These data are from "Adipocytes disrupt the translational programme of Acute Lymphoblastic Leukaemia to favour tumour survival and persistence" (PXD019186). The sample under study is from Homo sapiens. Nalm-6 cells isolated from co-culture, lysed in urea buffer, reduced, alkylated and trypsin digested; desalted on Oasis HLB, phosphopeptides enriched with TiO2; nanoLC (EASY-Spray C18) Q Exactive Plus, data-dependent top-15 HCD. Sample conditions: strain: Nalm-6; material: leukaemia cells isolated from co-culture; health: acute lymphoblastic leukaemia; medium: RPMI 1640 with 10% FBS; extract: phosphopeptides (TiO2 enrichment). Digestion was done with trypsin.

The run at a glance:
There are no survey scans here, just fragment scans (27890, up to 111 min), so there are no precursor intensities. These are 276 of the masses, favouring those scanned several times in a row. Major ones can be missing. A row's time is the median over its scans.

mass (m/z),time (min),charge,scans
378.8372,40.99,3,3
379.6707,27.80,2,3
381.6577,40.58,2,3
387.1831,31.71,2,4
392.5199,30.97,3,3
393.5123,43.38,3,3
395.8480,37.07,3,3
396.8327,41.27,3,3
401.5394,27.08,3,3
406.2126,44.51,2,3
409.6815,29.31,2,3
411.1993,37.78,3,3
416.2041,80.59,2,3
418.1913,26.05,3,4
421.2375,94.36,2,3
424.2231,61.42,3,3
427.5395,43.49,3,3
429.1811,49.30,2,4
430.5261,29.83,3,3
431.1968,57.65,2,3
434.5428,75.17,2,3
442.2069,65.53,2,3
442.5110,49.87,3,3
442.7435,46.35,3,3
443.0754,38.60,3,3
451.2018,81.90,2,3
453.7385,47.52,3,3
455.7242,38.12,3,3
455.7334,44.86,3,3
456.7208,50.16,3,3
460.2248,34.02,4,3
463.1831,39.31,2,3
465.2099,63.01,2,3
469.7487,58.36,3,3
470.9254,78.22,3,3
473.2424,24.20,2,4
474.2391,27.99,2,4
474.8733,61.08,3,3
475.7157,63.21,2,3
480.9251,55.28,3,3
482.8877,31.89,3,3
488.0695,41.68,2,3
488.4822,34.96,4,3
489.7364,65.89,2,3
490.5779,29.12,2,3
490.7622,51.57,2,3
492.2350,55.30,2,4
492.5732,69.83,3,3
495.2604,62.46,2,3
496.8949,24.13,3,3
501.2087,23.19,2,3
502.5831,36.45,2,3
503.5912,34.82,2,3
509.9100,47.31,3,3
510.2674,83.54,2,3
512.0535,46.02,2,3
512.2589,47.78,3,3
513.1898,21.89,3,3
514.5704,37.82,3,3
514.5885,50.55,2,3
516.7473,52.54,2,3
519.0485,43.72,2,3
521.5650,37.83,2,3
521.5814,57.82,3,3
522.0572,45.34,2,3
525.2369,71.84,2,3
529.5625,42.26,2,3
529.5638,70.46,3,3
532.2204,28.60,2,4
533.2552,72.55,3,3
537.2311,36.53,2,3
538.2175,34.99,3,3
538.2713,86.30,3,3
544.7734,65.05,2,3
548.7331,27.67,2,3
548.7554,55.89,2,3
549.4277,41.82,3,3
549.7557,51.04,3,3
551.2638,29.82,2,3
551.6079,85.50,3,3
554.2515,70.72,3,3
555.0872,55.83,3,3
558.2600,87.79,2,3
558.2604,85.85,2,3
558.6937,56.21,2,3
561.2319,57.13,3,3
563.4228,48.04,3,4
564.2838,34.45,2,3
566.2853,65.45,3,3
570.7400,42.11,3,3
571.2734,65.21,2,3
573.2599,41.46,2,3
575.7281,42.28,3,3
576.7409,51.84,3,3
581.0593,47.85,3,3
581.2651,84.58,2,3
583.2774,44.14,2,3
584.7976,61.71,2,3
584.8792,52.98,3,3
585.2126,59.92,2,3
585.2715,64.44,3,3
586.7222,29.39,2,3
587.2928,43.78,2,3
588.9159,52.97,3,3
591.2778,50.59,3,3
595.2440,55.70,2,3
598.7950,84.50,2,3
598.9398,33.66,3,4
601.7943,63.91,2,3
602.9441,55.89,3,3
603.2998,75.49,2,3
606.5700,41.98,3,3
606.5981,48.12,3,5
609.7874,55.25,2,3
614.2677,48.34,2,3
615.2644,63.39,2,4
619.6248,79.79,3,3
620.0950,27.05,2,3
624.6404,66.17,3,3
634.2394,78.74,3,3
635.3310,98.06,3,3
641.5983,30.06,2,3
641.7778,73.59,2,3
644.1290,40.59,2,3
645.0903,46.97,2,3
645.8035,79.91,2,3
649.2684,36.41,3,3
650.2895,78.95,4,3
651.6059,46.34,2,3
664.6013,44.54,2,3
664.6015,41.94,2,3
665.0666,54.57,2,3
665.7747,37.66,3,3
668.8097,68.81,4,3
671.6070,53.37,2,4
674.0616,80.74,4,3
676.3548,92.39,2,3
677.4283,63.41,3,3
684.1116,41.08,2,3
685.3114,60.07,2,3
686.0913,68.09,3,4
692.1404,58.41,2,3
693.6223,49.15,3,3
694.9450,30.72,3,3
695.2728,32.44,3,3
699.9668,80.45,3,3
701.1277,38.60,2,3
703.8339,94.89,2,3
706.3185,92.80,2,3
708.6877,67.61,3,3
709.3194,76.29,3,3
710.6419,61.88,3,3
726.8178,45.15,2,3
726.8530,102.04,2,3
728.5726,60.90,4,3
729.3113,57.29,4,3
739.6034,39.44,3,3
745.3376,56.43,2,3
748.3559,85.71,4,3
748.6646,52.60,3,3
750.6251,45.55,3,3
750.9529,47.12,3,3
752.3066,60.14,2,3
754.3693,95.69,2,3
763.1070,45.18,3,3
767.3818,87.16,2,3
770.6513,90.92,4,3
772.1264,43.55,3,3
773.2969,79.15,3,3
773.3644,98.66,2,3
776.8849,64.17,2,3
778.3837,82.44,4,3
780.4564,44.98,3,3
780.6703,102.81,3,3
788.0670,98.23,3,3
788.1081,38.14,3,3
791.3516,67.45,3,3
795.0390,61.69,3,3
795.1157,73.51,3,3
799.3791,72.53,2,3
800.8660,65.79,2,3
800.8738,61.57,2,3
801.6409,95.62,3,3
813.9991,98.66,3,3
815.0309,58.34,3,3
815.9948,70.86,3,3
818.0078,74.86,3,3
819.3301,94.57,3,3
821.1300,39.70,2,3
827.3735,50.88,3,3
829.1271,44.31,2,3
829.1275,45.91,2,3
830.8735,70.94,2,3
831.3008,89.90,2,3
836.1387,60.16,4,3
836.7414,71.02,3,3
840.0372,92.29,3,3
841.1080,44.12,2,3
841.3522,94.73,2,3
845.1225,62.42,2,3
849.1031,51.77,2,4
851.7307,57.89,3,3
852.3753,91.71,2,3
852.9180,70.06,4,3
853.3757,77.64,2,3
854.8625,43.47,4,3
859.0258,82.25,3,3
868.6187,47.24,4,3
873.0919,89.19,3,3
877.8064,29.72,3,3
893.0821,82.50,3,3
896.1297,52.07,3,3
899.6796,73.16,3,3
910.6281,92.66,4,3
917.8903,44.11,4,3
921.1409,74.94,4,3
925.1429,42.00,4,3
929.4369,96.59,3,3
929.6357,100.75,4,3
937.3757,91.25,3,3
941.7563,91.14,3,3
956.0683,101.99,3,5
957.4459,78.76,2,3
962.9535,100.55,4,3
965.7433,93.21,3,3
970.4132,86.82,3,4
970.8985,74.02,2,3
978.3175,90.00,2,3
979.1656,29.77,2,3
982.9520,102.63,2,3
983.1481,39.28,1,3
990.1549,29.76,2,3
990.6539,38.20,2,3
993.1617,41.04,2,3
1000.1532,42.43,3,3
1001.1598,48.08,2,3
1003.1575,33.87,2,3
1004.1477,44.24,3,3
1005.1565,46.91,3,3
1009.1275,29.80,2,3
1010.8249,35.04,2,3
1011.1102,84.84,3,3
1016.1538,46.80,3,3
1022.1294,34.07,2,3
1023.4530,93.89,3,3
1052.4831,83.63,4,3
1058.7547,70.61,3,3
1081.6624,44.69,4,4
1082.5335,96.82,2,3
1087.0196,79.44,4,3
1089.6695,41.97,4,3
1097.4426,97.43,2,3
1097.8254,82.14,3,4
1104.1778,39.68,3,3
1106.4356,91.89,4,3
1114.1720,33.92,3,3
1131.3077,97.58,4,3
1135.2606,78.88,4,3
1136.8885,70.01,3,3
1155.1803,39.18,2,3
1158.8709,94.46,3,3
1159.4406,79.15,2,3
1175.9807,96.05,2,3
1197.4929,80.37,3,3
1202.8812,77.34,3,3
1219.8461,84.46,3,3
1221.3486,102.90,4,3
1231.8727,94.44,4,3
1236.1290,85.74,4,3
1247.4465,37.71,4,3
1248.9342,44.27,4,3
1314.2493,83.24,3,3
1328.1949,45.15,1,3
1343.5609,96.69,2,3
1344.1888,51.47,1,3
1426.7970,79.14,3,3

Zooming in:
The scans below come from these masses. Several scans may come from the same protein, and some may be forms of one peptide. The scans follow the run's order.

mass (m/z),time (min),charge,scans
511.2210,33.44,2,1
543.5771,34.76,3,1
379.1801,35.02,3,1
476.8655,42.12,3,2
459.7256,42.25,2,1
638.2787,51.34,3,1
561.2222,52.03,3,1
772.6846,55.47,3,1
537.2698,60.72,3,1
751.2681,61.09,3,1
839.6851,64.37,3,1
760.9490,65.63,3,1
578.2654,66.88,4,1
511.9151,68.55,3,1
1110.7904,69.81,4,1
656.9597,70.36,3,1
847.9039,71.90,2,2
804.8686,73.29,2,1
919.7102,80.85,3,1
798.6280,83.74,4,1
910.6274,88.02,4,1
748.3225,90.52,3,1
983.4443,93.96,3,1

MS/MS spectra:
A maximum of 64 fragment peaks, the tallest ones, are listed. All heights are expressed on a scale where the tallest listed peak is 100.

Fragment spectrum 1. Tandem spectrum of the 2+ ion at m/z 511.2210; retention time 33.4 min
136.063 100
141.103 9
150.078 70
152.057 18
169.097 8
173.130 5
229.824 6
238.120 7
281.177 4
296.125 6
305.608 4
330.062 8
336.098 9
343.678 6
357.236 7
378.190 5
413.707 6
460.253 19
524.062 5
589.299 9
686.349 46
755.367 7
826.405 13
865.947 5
Proposed peptide: [Gln->pyro-Glu]-QS[Phospho]PVSSPTR
Assignment confidence: 40%
Alternatives: [Gln->pyro-Glu]-QSPVS[Phospho]SPTR, probability 20%; another sequence or form, probability 40%
The doubt is over which residue is modified.
Peaks accounted for, assuming the first:
460.253,y(4)

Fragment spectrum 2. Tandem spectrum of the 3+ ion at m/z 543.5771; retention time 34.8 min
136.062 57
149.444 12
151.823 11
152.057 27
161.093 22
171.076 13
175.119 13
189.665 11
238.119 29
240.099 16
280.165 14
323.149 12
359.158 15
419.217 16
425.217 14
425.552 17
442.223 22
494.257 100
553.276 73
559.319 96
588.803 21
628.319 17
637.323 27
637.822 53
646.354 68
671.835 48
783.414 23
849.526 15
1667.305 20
Proposed peptide: STS[Phospho]PAGQHHSPISSR
Assignment confidence: 90%
Alternatives: none in contention
Peaks accounted for:
175.119,y(1) +R
559.319,y(5)
280.165,y(5)(2+)
646.354,y(6) +S
783.414,y(7) +H
553.276,y(10)(2+) +GQH
588.803,y(11)(2+) +A
637.323,y(12)(2+) +P
425.217,y(12)(3+)
628.319,y(12)-H2O(2+)
671.835,y(13)-H3PO4(2+)
171.076,b(2)-H2O
161.093,a(2)
323.149,int(GQH)
425.552,y(12)(3+) 13C

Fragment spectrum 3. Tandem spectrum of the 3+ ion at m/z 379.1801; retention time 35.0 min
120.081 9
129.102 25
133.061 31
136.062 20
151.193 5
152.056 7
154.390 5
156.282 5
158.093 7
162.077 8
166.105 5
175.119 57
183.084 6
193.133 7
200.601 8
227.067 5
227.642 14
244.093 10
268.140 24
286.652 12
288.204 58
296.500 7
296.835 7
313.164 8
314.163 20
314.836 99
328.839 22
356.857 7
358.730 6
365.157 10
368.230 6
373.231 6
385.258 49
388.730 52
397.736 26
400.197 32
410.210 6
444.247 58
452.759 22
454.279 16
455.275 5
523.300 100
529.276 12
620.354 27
Proposed peptide: DQRPSS[Phospho]PIR
Assignment confidence: 98%
Alternatives: none in contention
Peaks accounted for:
175.119,y(1) +R
288.204,y(2) +I
385.258,y(3) +P
193.133,y(3)(2+)
244.093,b(2) +DQ
400.197,b(3) +R
200.601,b(3)(2+)
158.093,y(1)-NH3
368.230,y(3)-NH3
454.279,y(4)-H3PO4
227.642,y(4)-H3PO4(2+)
397.736,y(7)-H3PO4(2+)
227.067,b(2)-NH3

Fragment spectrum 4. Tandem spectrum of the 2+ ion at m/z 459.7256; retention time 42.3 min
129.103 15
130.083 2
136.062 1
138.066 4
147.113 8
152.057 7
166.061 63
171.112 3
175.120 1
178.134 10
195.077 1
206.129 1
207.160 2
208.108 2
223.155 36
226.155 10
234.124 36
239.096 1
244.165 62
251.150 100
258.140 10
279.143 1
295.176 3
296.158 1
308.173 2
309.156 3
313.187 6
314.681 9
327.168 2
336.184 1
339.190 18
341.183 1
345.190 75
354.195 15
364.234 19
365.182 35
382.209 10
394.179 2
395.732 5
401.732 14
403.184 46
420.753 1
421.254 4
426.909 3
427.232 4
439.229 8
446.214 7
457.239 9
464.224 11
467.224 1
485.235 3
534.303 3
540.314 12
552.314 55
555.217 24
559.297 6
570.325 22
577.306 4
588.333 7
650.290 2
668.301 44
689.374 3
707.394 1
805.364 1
Proposed peptide: IHLGSS[Phospho]PK
Assignment confidence: 85%
Alternatives: IHLGS[Phospho]SPK, probability 15%
The doubt is over which residue is modified.
Peaks accounted for, assuming the first:
147.113,y(1) +K
244.165,y(2) +P
555.217,y(5) +GSS[Phospho]
668.301,y(6) +L
805.364,y(7) +H
403.184,y(7)(2+)
251.150,b(2) +IH
364.234,b(3) +L
421.254,b(4) +G
129.103,y(1)-H2O
226.155,y(2)-H2O
313.187,y(3)-H3PO4
457.239,y(5)-H3PO4
570.325,y(6)-H3PO4
650.290,y(6)-H2O
354.195,y(7)-H3PO4(2+)
394.179,y(7)-H2O(2+)
577.306,b(6)-H3PO4
223.155,a(2)
171.112,int(LG)
308.173,int(HLG)

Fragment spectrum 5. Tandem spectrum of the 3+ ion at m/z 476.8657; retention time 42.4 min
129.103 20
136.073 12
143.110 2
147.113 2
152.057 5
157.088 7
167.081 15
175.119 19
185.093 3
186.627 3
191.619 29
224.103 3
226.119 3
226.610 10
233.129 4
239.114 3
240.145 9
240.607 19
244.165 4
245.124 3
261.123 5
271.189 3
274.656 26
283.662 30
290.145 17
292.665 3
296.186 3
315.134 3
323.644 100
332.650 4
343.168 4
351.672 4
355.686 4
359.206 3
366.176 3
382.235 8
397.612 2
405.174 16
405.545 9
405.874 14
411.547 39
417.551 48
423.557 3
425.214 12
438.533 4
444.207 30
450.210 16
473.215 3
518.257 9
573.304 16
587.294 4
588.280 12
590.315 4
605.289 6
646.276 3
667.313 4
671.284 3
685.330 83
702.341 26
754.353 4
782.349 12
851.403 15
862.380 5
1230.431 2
Proposed peptide: SS[Phospho]PSKC[Carbamidomethyl]PSLDDR
Assignment confidence: 80%
Alternatives: SSPS[Phospho]KC[Carbamidomethyl]PSLDDR, probability 10%; S[Phospho]SPSKC[Carbamidomethyl]PSLDDR, probability 5%
The doubt is over which residue is modified.
Peaks accounted for, assuming the first:
175.119,y(1) +R
290.145,y(2) +D
405.174,y(3) +D
518.257,y(4) +L
605.289,y(5) +S
702.341,y(6) +P
351.672,y(6)(2+)
862.380,y(7) +C[Carbamidomethyl]
671.284,y(11)(2+)
315.134,b(6)-H3PO4(2+)
444.207,p-H3PO4(3+)

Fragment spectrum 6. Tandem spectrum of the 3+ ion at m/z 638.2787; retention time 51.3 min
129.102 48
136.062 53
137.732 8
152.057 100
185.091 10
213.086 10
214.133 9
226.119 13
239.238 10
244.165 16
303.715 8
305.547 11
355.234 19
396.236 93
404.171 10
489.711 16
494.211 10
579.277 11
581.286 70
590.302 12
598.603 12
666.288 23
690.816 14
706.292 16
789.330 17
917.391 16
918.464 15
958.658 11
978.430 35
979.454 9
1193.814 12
Proposed peptide: RGS[Phospho]LPDTQPSQGPST[Phospho]PK
Assignment confidence: 50%
Alternatives: RGS[Phospho]LPDTQPSQGPS[Phospho]TPK, probability 40%
The doubt is over which residue is modified.
Peaks accounted for, assuming the first:
244.165,y(2) +PK
666.288,y(6)
978.430,y(9) +PSQ
489.711,y(9)(2+)
214.133,b(2) +RG
494.211,b(4) +S[Phospho]L
706.292,b(6) +PD
404.171,b(7)(2+) +T
129.102,y(1)-H2O
396.236,b(4)-H3PO4
789.330,b(7)-H2O
917.391,b(8)-H2O

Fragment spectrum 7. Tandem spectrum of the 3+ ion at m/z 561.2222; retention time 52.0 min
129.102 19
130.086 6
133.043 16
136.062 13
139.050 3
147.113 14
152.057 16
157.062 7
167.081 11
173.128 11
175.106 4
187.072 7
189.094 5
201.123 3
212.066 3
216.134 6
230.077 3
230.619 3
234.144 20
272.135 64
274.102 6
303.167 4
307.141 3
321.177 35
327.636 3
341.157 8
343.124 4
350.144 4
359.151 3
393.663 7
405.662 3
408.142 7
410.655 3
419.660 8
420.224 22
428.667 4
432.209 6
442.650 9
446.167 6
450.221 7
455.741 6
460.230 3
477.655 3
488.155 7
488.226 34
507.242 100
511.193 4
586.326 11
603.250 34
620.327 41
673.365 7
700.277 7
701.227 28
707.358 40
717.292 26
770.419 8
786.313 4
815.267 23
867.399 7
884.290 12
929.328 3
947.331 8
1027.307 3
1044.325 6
Proposed peptide: RDS[Phospho]FDNC[Carbamidomethyl]SLGESSK
Assignment confidence: 99%
Alternatives: none in contention
Peaks accounted for:
147.113,y(1) +K
234.144,y(2) +S
321.177,y(3) +S
450.221,y(4) +E
507.242,y(5) +G
620.327,y(6) +L
707.358,y(7) +S
867.399,y(8) +C[Carbamidomethyl]
272.135,b(2) +RD
701.227,b(5) +S[Phospho]FD
815.267,b(6) +N
408.142,b(6)(2+)
488.155,b(7)(2+) +C[Carbamidomethyl]
129.102,y(1)-H2O
130.086,y(1)-NH3
216.134,y(2)-H2O
303.167,y(3)-H2O
432.209,y(4)-H2O
341.157,b(3)-H3PO4
488.226,b(4)-H3PO4
603.250,b(5)-H3PO4
717.292,b(6)-H3PO4
359.151,b(6)-H3PO4(2+)
1044.325,b(8)-H2O
173.128,int(SL-CO)
187.072,int(GE)
201.123,int(SL)
230.077,int(DN)
274.102,int(GES)
133.043,imm C(cam)

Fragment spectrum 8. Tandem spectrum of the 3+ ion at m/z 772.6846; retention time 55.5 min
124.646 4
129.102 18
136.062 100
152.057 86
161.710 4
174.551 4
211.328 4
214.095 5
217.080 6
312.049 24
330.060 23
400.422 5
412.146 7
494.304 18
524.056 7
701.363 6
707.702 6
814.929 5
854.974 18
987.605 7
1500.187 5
Proposed peptide: SES[Phospho]GS[Phospho]PSAGGHSKPPHSPLVLK
Assignment confidence: 35%
Alternatives: S[Phospho]ESGS[Phospho]PSAGGHSKPPHSPLVLK, probability 10%; another sequence or form, probability 55%
The doubt is over which residue is modified.
Peaks accounted for, assuming the first:
987.605,y(9)
494.304,y(9)(2+)
854.974,y(17)(2+)
217.080,b(2) +SE
129.102,y(1)-H2O

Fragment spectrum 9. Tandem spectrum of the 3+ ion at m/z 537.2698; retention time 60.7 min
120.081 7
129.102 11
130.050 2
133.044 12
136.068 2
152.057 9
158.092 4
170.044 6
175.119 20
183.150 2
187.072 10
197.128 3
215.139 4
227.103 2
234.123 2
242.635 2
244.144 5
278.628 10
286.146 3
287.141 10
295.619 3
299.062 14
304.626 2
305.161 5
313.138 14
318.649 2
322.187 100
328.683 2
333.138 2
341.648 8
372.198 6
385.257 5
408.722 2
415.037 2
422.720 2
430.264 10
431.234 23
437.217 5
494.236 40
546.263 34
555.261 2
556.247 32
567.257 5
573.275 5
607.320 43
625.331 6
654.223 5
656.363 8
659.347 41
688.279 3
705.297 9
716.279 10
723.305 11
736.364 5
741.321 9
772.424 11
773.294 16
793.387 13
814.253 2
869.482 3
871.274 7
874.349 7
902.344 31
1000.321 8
Proposed peptide: KT[Phospho]SAVSSPLLDQQR
Assignment confidence: 30%
Alternatives: KTS[Phospho]AVSSPLLDQQR, probability 25%; KTSAVS[Phospho]SPLLDQQR, probability 25%; KTSAVSS[Phospho]PLLDQQR, probability 20%
The doubt is over which residue is modified.
Peaks accounted for, assuming the first:
175.119,y(1) +R
431.234,y(3) +QQ
546.263,y(4) +D
659.347,y(5) +L
772.424,y(6) +L
869.482,y(7) +P
607.320,y(11)(2+)
567.257,b(5)
741.321,b(7) +SS
158.092,y(1)-NH3
286.146,y(2)-NH3
723.305,b(7)-H2O

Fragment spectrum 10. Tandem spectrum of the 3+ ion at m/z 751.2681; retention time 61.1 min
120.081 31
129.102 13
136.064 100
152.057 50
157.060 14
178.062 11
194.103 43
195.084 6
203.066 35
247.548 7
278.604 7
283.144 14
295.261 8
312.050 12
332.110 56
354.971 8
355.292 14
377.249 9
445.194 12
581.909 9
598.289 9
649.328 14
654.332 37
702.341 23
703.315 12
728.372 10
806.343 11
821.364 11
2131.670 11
Proposed peptide: SDELLGS[Phospho]DDS[Phospho]HDGESESNAK
Assignment confidence: 30%
Alternatives: SDELLGSDDSHDGES[Phospho]ES[Phospho]NAK, probability 10%; SDELLGSDDS[Phospho]HDGESES[Phospho]NAK, probability 5%; SDELLGSDDS[Phospho]HDGES[Phospho]ESNAK, probability 5%; another sequence or form, probability 50%
The doubt is over which residue is modified.
Peaks accounted for, assuming the first:
821.364,y(8)
203.066,b(2) +SD
332.110,b(3) +E
445.194,b(4) +L
129.102,y(1)-H2O

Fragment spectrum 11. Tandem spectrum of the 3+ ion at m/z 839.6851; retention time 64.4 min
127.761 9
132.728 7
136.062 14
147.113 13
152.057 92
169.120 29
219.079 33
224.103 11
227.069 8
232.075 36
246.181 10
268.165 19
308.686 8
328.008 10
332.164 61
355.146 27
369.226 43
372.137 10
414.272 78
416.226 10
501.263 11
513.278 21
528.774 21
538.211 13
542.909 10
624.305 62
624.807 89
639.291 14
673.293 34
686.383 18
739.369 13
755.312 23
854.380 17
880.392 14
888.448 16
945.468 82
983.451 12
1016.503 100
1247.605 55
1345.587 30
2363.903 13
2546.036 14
Proposed peptide: AC[Carbamidomethyl]AS[Phospho]PSAQVEGS[Phospho]PVAGSDGSQPAVK
Assignment confidence: 75%
Alternatives: AC[Carbamidomethyl]ASPS[Phospho]AQVEGS[Phospho]PVAGSDGSQPAVK, probability 15%
The doubt is over which residue is modified.
Peaks accounted for, assuming the first:
147.113,y(1) +K
246.181,y(2) +V
414.272,y(4) +PA
686.383,y(7) +GSQ
888.448,y(9) +SD
945.468,y(10) +G
1016.503,y(11) +A
232.075,b(2) +AC[Carbamidomethyl]
372.137,b(4)-H3PO4
755.312,b(8)-H3PO4
854.380,b(9)-H3PO4
268.165,int(PVA)

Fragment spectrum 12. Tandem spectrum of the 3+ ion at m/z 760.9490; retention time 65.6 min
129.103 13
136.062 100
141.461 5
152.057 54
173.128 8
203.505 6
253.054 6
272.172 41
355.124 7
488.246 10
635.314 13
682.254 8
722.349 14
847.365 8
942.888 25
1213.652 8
Proposed peptide: LS[Phospho]SSDRYSDAS[Phospho]DDSFSEPR
Assignment confidence: 5%
Alternatives: LSS[Phospho]SDRYSDAS[Phospho]DDSFSEPR, probability 5%; LSSS[Phospho]DRYSDAS[Phospho]DDSFSEPR, probability 5%; LS[Phospho]SSDRYS[Phospho]DASDDSFSEPR, probability 5%; another sequence or form, probability 80%
The doubt is over which residue is modified.
Peaks accounted for, assuming the first:
272.172,y(2) +PR
488.246,y(4) +SE
635.314,y(5) +F
722.349,y(6) +S
355.124,b(6)-NH3(2+)

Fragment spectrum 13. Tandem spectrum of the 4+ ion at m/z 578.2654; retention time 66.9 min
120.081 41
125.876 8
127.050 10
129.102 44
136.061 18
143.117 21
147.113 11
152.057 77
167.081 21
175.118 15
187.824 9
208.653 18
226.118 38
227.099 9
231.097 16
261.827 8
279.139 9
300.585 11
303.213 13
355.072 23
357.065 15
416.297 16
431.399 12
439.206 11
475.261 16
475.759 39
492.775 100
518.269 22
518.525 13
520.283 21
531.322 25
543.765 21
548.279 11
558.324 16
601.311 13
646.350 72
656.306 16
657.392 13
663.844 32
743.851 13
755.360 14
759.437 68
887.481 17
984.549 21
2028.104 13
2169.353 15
Proposed peptide: TS[Phospho]PLKDNPS[Phospho]PEPQLDDIKR
Assignment confidence: 80%
Alternatives: T[Phospho]SPLKDNPS[Phospho]PEPQLDDIKR, probability 5%; another sequence or form, probability 15%
The doubt is over which residue is modified.
Peaks accounted for, assuming the first:
175.118,y(1) +R
303.213,y(2) +K
416.297,y(3) +I
208.653,y(3)(2+)
531.322,y(4) +D
646.350,y(5) +D
759.437,y(6) +L
887.481,y(7) +Q
984.549,y(8) +P
492.775,y(8)(2+)

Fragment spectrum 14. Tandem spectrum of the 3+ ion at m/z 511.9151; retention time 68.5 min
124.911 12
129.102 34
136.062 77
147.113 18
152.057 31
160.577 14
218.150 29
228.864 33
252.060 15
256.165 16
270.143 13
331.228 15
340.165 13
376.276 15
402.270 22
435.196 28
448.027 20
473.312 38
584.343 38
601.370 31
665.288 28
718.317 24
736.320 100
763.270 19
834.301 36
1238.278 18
Proposed peptide: S[Phospho]DIHTEAVQAALAK
Assignment confidence: 85%
Alternatives: SDIHT[Phospho]EAVQAALAK, probability 15%
The doubt is over which residue is modified.
Peaks accounted for, assuming the first:
147.113,y(1) +K
218.150,y(2) +A
331.228,y(3) +L
402.270,y(4) +A
473.312,y(5) +A
601.370,y(6) +Q
763.270,b(6)
834.301,b(7) +A
129.102,y(1)-H2O
584.343,y(6)-NH3
435.196,b(4)-H3PO4
665.288,b(6)-H3PO4
736.320,b(7)-H3PO4
256.165,int(AAL)

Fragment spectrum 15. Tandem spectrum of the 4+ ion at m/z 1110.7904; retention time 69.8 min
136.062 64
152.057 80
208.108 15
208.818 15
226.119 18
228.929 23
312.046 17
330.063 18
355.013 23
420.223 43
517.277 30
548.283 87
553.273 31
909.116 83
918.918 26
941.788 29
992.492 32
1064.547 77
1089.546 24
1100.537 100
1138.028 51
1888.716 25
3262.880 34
Proposed peptide: no confident match

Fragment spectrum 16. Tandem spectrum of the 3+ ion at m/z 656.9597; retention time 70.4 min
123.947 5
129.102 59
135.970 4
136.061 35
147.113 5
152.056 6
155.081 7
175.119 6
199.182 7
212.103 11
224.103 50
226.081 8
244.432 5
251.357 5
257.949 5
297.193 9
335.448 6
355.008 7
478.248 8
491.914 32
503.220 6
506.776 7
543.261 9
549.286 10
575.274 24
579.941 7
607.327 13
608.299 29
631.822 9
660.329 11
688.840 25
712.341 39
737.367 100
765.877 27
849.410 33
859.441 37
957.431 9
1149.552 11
Proposed peptide: SSS[Phospho]PGPGGLGGSVHYATMAR
Assignment confidence: 55%
Alternatives: SS[Phospho]SPGPGGLGGSVHYATMAR, probability 25%; S[Phospho]SSPGPGGLGGSVHYATMAR, probability 20%
The doubt is over which residue is modified.
Peaks accounted for, assuming the first:
175.119,y(1) +R
478.248,y(4) +TMA
549.286,y(5) +A
712.341,y(6) +Y
849.410,y(7) +H
1149.552,y(11)
575.274,y(11)(2+)
631.822,y(12)(2+) +L
660.329,y(13)(2+) +G
688.840,y(14)(2+) +G
737.367,y(15)(2+) +P
765.877,y(16)(2+) +G
155.081,int(PG)
212.103,int(GPG)

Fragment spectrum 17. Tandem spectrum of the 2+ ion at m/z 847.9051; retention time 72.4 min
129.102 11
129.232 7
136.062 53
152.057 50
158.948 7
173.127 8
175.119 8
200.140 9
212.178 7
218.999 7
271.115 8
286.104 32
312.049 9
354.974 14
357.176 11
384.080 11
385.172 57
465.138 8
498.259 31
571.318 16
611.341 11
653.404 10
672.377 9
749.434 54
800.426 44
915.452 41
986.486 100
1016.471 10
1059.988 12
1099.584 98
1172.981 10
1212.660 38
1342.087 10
Proposed peptide: T[Phospho]DSVIIADQTPTPTR
Assignment confidence: 60%
Alternatives: TDS[Phospho]VIIADQTPTPTR, probability 40%
The doubt is over which residue is modified.
Peaks accounted for, assuming the first:
175.119,y(1) +R
571.318,y(5)
672.377,y(6) +T
800.426,y(7) +Q
915.452,y(8) +D
986.486,y(9) +A
1099.584,y(10) +I
1212.660,y(11) +I
384.080,b(3) +T[Phospho]DS
286.104,b(3)-H3PO4
385.172,b(4)-H3PO4
465.138,b(4)-H2O
498.259,b(5)-H3PO4
611.341,b(6)-H3PO4

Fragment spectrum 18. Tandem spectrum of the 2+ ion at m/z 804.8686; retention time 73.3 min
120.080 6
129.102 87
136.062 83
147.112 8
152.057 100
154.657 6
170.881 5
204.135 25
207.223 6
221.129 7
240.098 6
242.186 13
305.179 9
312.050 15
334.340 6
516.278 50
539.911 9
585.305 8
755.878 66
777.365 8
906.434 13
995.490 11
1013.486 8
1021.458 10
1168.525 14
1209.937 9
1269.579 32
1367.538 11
Proposed peptide: KLTFDSSFS[Phospho]PNTGK
Assignment confidence: 85%
Alternatives: KLTFDSS[Phospho]FSPNTGK, probability 5%
The doubt is over which residue is modified.
Peaks accounted for, assuming the first:
147.112,y(1) +K
204.135,y(2) +G
305.179,y(3) +T
516.278,y(5) +PN
1367.538,y(12)
242.186,b(2) +KL
129.102,y(1)-H2O
585.305,y(6)-H3PO4
906.434,y(9)-H3PO4
1021.458,y(10)-H3PO4
1168.525,y(11)-H3PO4
1269.579,y(12)-H3PO4
995.490,b(9)-H3PO4
755.878,p-H3PO4(2+)
120.080,imm F

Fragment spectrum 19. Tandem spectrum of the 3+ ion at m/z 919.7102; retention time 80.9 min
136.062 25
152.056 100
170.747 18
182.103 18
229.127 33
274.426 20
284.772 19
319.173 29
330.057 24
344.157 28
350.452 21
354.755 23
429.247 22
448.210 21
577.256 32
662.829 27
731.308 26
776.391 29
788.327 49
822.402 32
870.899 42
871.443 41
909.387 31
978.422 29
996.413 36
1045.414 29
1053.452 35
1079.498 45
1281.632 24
Proposed peptide: ASQGLLS[Phospho]SIENS[Phospho]ESDSSEAKEEGSR
Assignment confidence: 20%
Alternatives: ASQGLLS[Phospho]S[Phospho]IENSESDSSEAKEEGSR, probability 15%; ASQGLLS[Phospho]SIENSES[Phospho]DSSEAKEEGSR, probability 15%; ASQGLLSS[Phospho]IENS[Phospho]ESDSSEAKEEGSR, probability 15%; another sequence or form, probability 35%
The doubt is over which residue is modified.
Peaks accounted for, assuming the first:
319.173,y(3) +GSR
577.256,y(5) +EE
776.391,y(7) +AK
1079.498,y(10) +SSE
344.157,b(4)
1045.414,y(19)-H3PO4(2+)

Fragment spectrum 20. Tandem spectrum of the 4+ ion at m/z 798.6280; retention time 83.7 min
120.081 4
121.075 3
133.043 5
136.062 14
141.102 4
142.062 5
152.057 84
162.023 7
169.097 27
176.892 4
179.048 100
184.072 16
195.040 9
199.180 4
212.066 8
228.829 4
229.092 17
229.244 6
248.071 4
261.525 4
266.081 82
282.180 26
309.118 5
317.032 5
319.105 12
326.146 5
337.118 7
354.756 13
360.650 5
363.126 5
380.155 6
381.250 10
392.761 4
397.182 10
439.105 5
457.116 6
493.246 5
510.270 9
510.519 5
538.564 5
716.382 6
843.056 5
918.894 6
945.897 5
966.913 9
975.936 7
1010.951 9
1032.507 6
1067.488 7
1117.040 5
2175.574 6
Proposed peptide: NNPAIVIIGNNGQIHYDHQNDGASQALASC[Carbamidomethyl]
Assignment confidence: 60%
Alternatives: another sequence or form, probability 40%
Peaks accounted for:
179.048,y(1) +C[Carbamidomethyl]
266.081,y(2) +S
337.118,y(3) +A
229.092,b(2) +NN
326.146,b(3) +P
397.182,b(4) +A
510.270,b(5) +I
248.071,y(2)-H2O
319.105,y(3)-H2O
212.066,b(2)-NH3
309.118,b(3)-NH3
380.155,b(4)-NH3
141.102,int(PA-CO)
169.097,int(PA)
282.180,int(PAI)
381.250,int(PAIV)
133.043,imm C(cam)

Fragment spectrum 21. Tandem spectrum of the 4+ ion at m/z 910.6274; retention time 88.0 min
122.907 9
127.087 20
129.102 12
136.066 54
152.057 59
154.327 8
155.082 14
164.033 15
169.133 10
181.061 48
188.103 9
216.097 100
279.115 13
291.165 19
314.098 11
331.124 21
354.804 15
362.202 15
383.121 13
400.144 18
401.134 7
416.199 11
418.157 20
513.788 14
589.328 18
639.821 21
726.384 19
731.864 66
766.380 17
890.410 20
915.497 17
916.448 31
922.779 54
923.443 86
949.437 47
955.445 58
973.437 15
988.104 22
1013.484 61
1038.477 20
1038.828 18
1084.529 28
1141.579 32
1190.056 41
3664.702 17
Proposed peptide: SQDSYPVS[Phospho]PRPFSS[Phospho]PSMS[Phospho]PSHGMNIHNLASGK
Assignment confidence: 40%
Alternatives: SQDSYPVS[Phospho]PRPFS[Phospho]SPSMS[Phospho]PSHGMNIHNLASGK, probability 10%; SQDSYPVSPRPFS[Phospho]S[Phospho]PSMS[Phospho]PSHGMNIHNLASGK, probability 10%; SQDSYPVS[Phospho]PRPFSSPS[Phospho]MS[Phospho]PSHGMNIHNLASGK, probability 10%; another sequence or form, probability 30%
The doubt is over which residue is modified.
Peaks accounted for, assuming the first:
291.165,y(3) +SGK
362.202,y(4) +A
589.328,y(6) +NL
726.384,y(7) +H
1141.579,y(11)
639.821,y(12)(2+) +H
731.864,y(14)(2+) +PS
216.097,b(2) +SQ
331.124,b(3) +D
418.157,b(4) +S
129.102,y(1)-H2O
766.380,y(15)-H3PO4(2+)
314.098,b(3)-NH3
400.144,b(4)-H2O
401.134,b(4)-NH3
188.103,a(2)

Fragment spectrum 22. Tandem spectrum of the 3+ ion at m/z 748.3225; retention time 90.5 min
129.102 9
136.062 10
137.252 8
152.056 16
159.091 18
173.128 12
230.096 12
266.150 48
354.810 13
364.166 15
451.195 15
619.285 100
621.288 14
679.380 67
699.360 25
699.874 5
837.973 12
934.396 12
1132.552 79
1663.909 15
Proposed peptide: SLAS[Phospho]PLQPC[Carbamidomethyl]SSTWEPASC[Carbamidomethyl]GK
Assignment confidence: 60%
Alternatives: S[Phospho]LASPLQPC[Carbamidomethyl]SSTWEPASC[Carbamidomethyl]GK, probability 20%; another sequence or form, probability 20%
The doubt is over which residue is modified.
Peaks accounted for, assuming the first:
364.166,y(3) +C[Carbamidomethyl]GK
451.195,y(4) +S
619.285,y(6) +PA
934.396,y(8) +WE
129.102,y(1)-H2O
679.380,b(7)-H3PO4
173.128,a(2)
159.091,imm W

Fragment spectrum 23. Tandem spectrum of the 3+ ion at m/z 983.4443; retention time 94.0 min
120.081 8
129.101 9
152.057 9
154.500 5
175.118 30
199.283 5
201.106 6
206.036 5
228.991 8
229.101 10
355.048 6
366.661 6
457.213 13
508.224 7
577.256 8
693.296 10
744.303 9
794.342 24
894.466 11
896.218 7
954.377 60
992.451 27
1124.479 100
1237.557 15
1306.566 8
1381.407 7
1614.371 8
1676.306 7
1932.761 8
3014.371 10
Proposed peptide: KVS[Phospho]VDQTATPMLDGTSLGIC[Carbamidomethyl]TGQSMDR
Assignment confidence: 40%
Alternatives: KVSVDQTAT[Phospho]PMLDGTSLGIC[Carbamidomethyl]TGQSMDR, probability 30%; KVSVDQT[Phospho]ATPMLDGTSLGIC[Carbamidomethyl]TGQSMDR, probability 20%; another sequence or form, probability 10%
The doubt is over which residue is modified.
Peaks accounted for, assuming the first:
175.118,y(1) +R
508.224,y(4) +SMD
693.296,y(6) +GQ
794.342,y(7) +T
954.377,y(8) +C[Carbamidomethyl]
1124.479,y(10) +GI
1237.557,y(11) +L
1306.566,y(12)-H2O
992.451,b(9)-H2O
201.106,int(PM-CO)
229.101,int(PM)
457.213,int(PMLD)

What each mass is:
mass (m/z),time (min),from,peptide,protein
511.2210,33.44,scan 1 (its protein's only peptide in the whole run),[Gln->pyro-Glu]-QS[Phospho]PVSSPTR (only a guess),"PCYT1B, if the peptide is right (rests on one peptide)"
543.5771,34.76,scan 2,STS[Phospho]PAGQHHSPISSR,ZC3H13
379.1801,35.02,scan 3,DQRPSS[Phospho]PIR,ZC3H13
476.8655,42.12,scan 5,SS[Phospho]PSKC[Carbamidomethyl]PSLDDR (site uncertain),BRCA1
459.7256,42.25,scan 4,IHLGSS[Phospho]PK (site uncertain),DSN1
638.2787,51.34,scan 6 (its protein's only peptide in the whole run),RGS[Phospho]LPDTQPSQGPST[Phospho]PK (site uncertain),KIF18B (rests on one peptide)
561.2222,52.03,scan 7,RDS[Phospho]FDNC[Carbamidomethyl]SLGESSK,RIF1
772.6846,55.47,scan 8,SES[Phospho]GS[Phospho]PSAGGHSKPPHSPLVLK (only a guess),"MYC, if the peptide is right"
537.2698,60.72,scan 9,KT[Phospho]SAVSSPLLDQQR (site uncertain),ZC3H13
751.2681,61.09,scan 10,SDELLGS[Phospho]DDS[Phospho]HDGESESNAK (only a guess),"BRCA1, if the peptide is right"
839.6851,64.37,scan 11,AC[Carbamidomethyl]AS[Phospho]PSAQVEGS[Phospho]PVAGSDGSQPAVK (site uncertain),LRWD1
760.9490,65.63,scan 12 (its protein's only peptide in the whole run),LS[Phospho]SSDRYSDAS[Phospho]DDSFSEPR (only a guess),"CTPS2, if the peptide is right (rests on one peptide)"
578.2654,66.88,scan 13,TS[Phospho]PLKDNPS[Phospho]PEPQLDDIKR (site uncertain),EAF1
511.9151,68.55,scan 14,S[Phospho]DIHTEAVQAALAK (site uncertain),DIP2B
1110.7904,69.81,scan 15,unknown,-
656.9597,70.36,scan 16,SSS[Phospho]PGPGGLGGSVHYATMAR (site uncertain),DOCK7
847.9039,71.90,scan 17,T[Phospho]DSVIIADQTPTPTR (site uncertain),ATF7
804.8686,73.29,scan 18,KLTFDSSFS[Phospho]PNTGK (site uncertain),VDAC1
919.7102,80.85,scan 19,ASQGLLS[Phospho]SIENS[Phospho]ESDSSEAKEEGSR (only a guess),"RIF1, if the peptide is right"
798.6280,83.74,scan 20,NNPAIVIIGNNGQIHYDHQNDGASQALASC[Carbamidomethyl] (uncertain),"LMAN1, if the peptide is right"
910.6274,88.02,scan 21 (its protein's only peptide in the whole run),SQDSYPVS[Phospho]PRPFSS[Phospho]PSMS[Phospho]PSHGMNIHNLASGK (only a guess),"RANBP9, if the peptide is right (rests on one peptide)"
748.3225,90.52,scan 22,SLAS[Phospho]PLQPC[Carbamidomethyl]SSTWEPASC[Carbamidomethyl]GK (uncertain),"MYB, if the peptide is right"
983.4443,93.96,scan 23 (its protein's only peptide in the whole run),KVS[Phospho]VDQTATPMLDGTSLGIC[Carbamidomethyl]TGQSMDR (site uncertain),DEPDC5 (rests on one peptide)

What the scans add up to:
- Scans 2, 3 and 9: 3 peptides of Zinc finger CCCH domain-containing protein 13 (ZC3H13, Q5T200). These scans cover residues 236-249, 316-330 and 638-646 of its 1668 residues.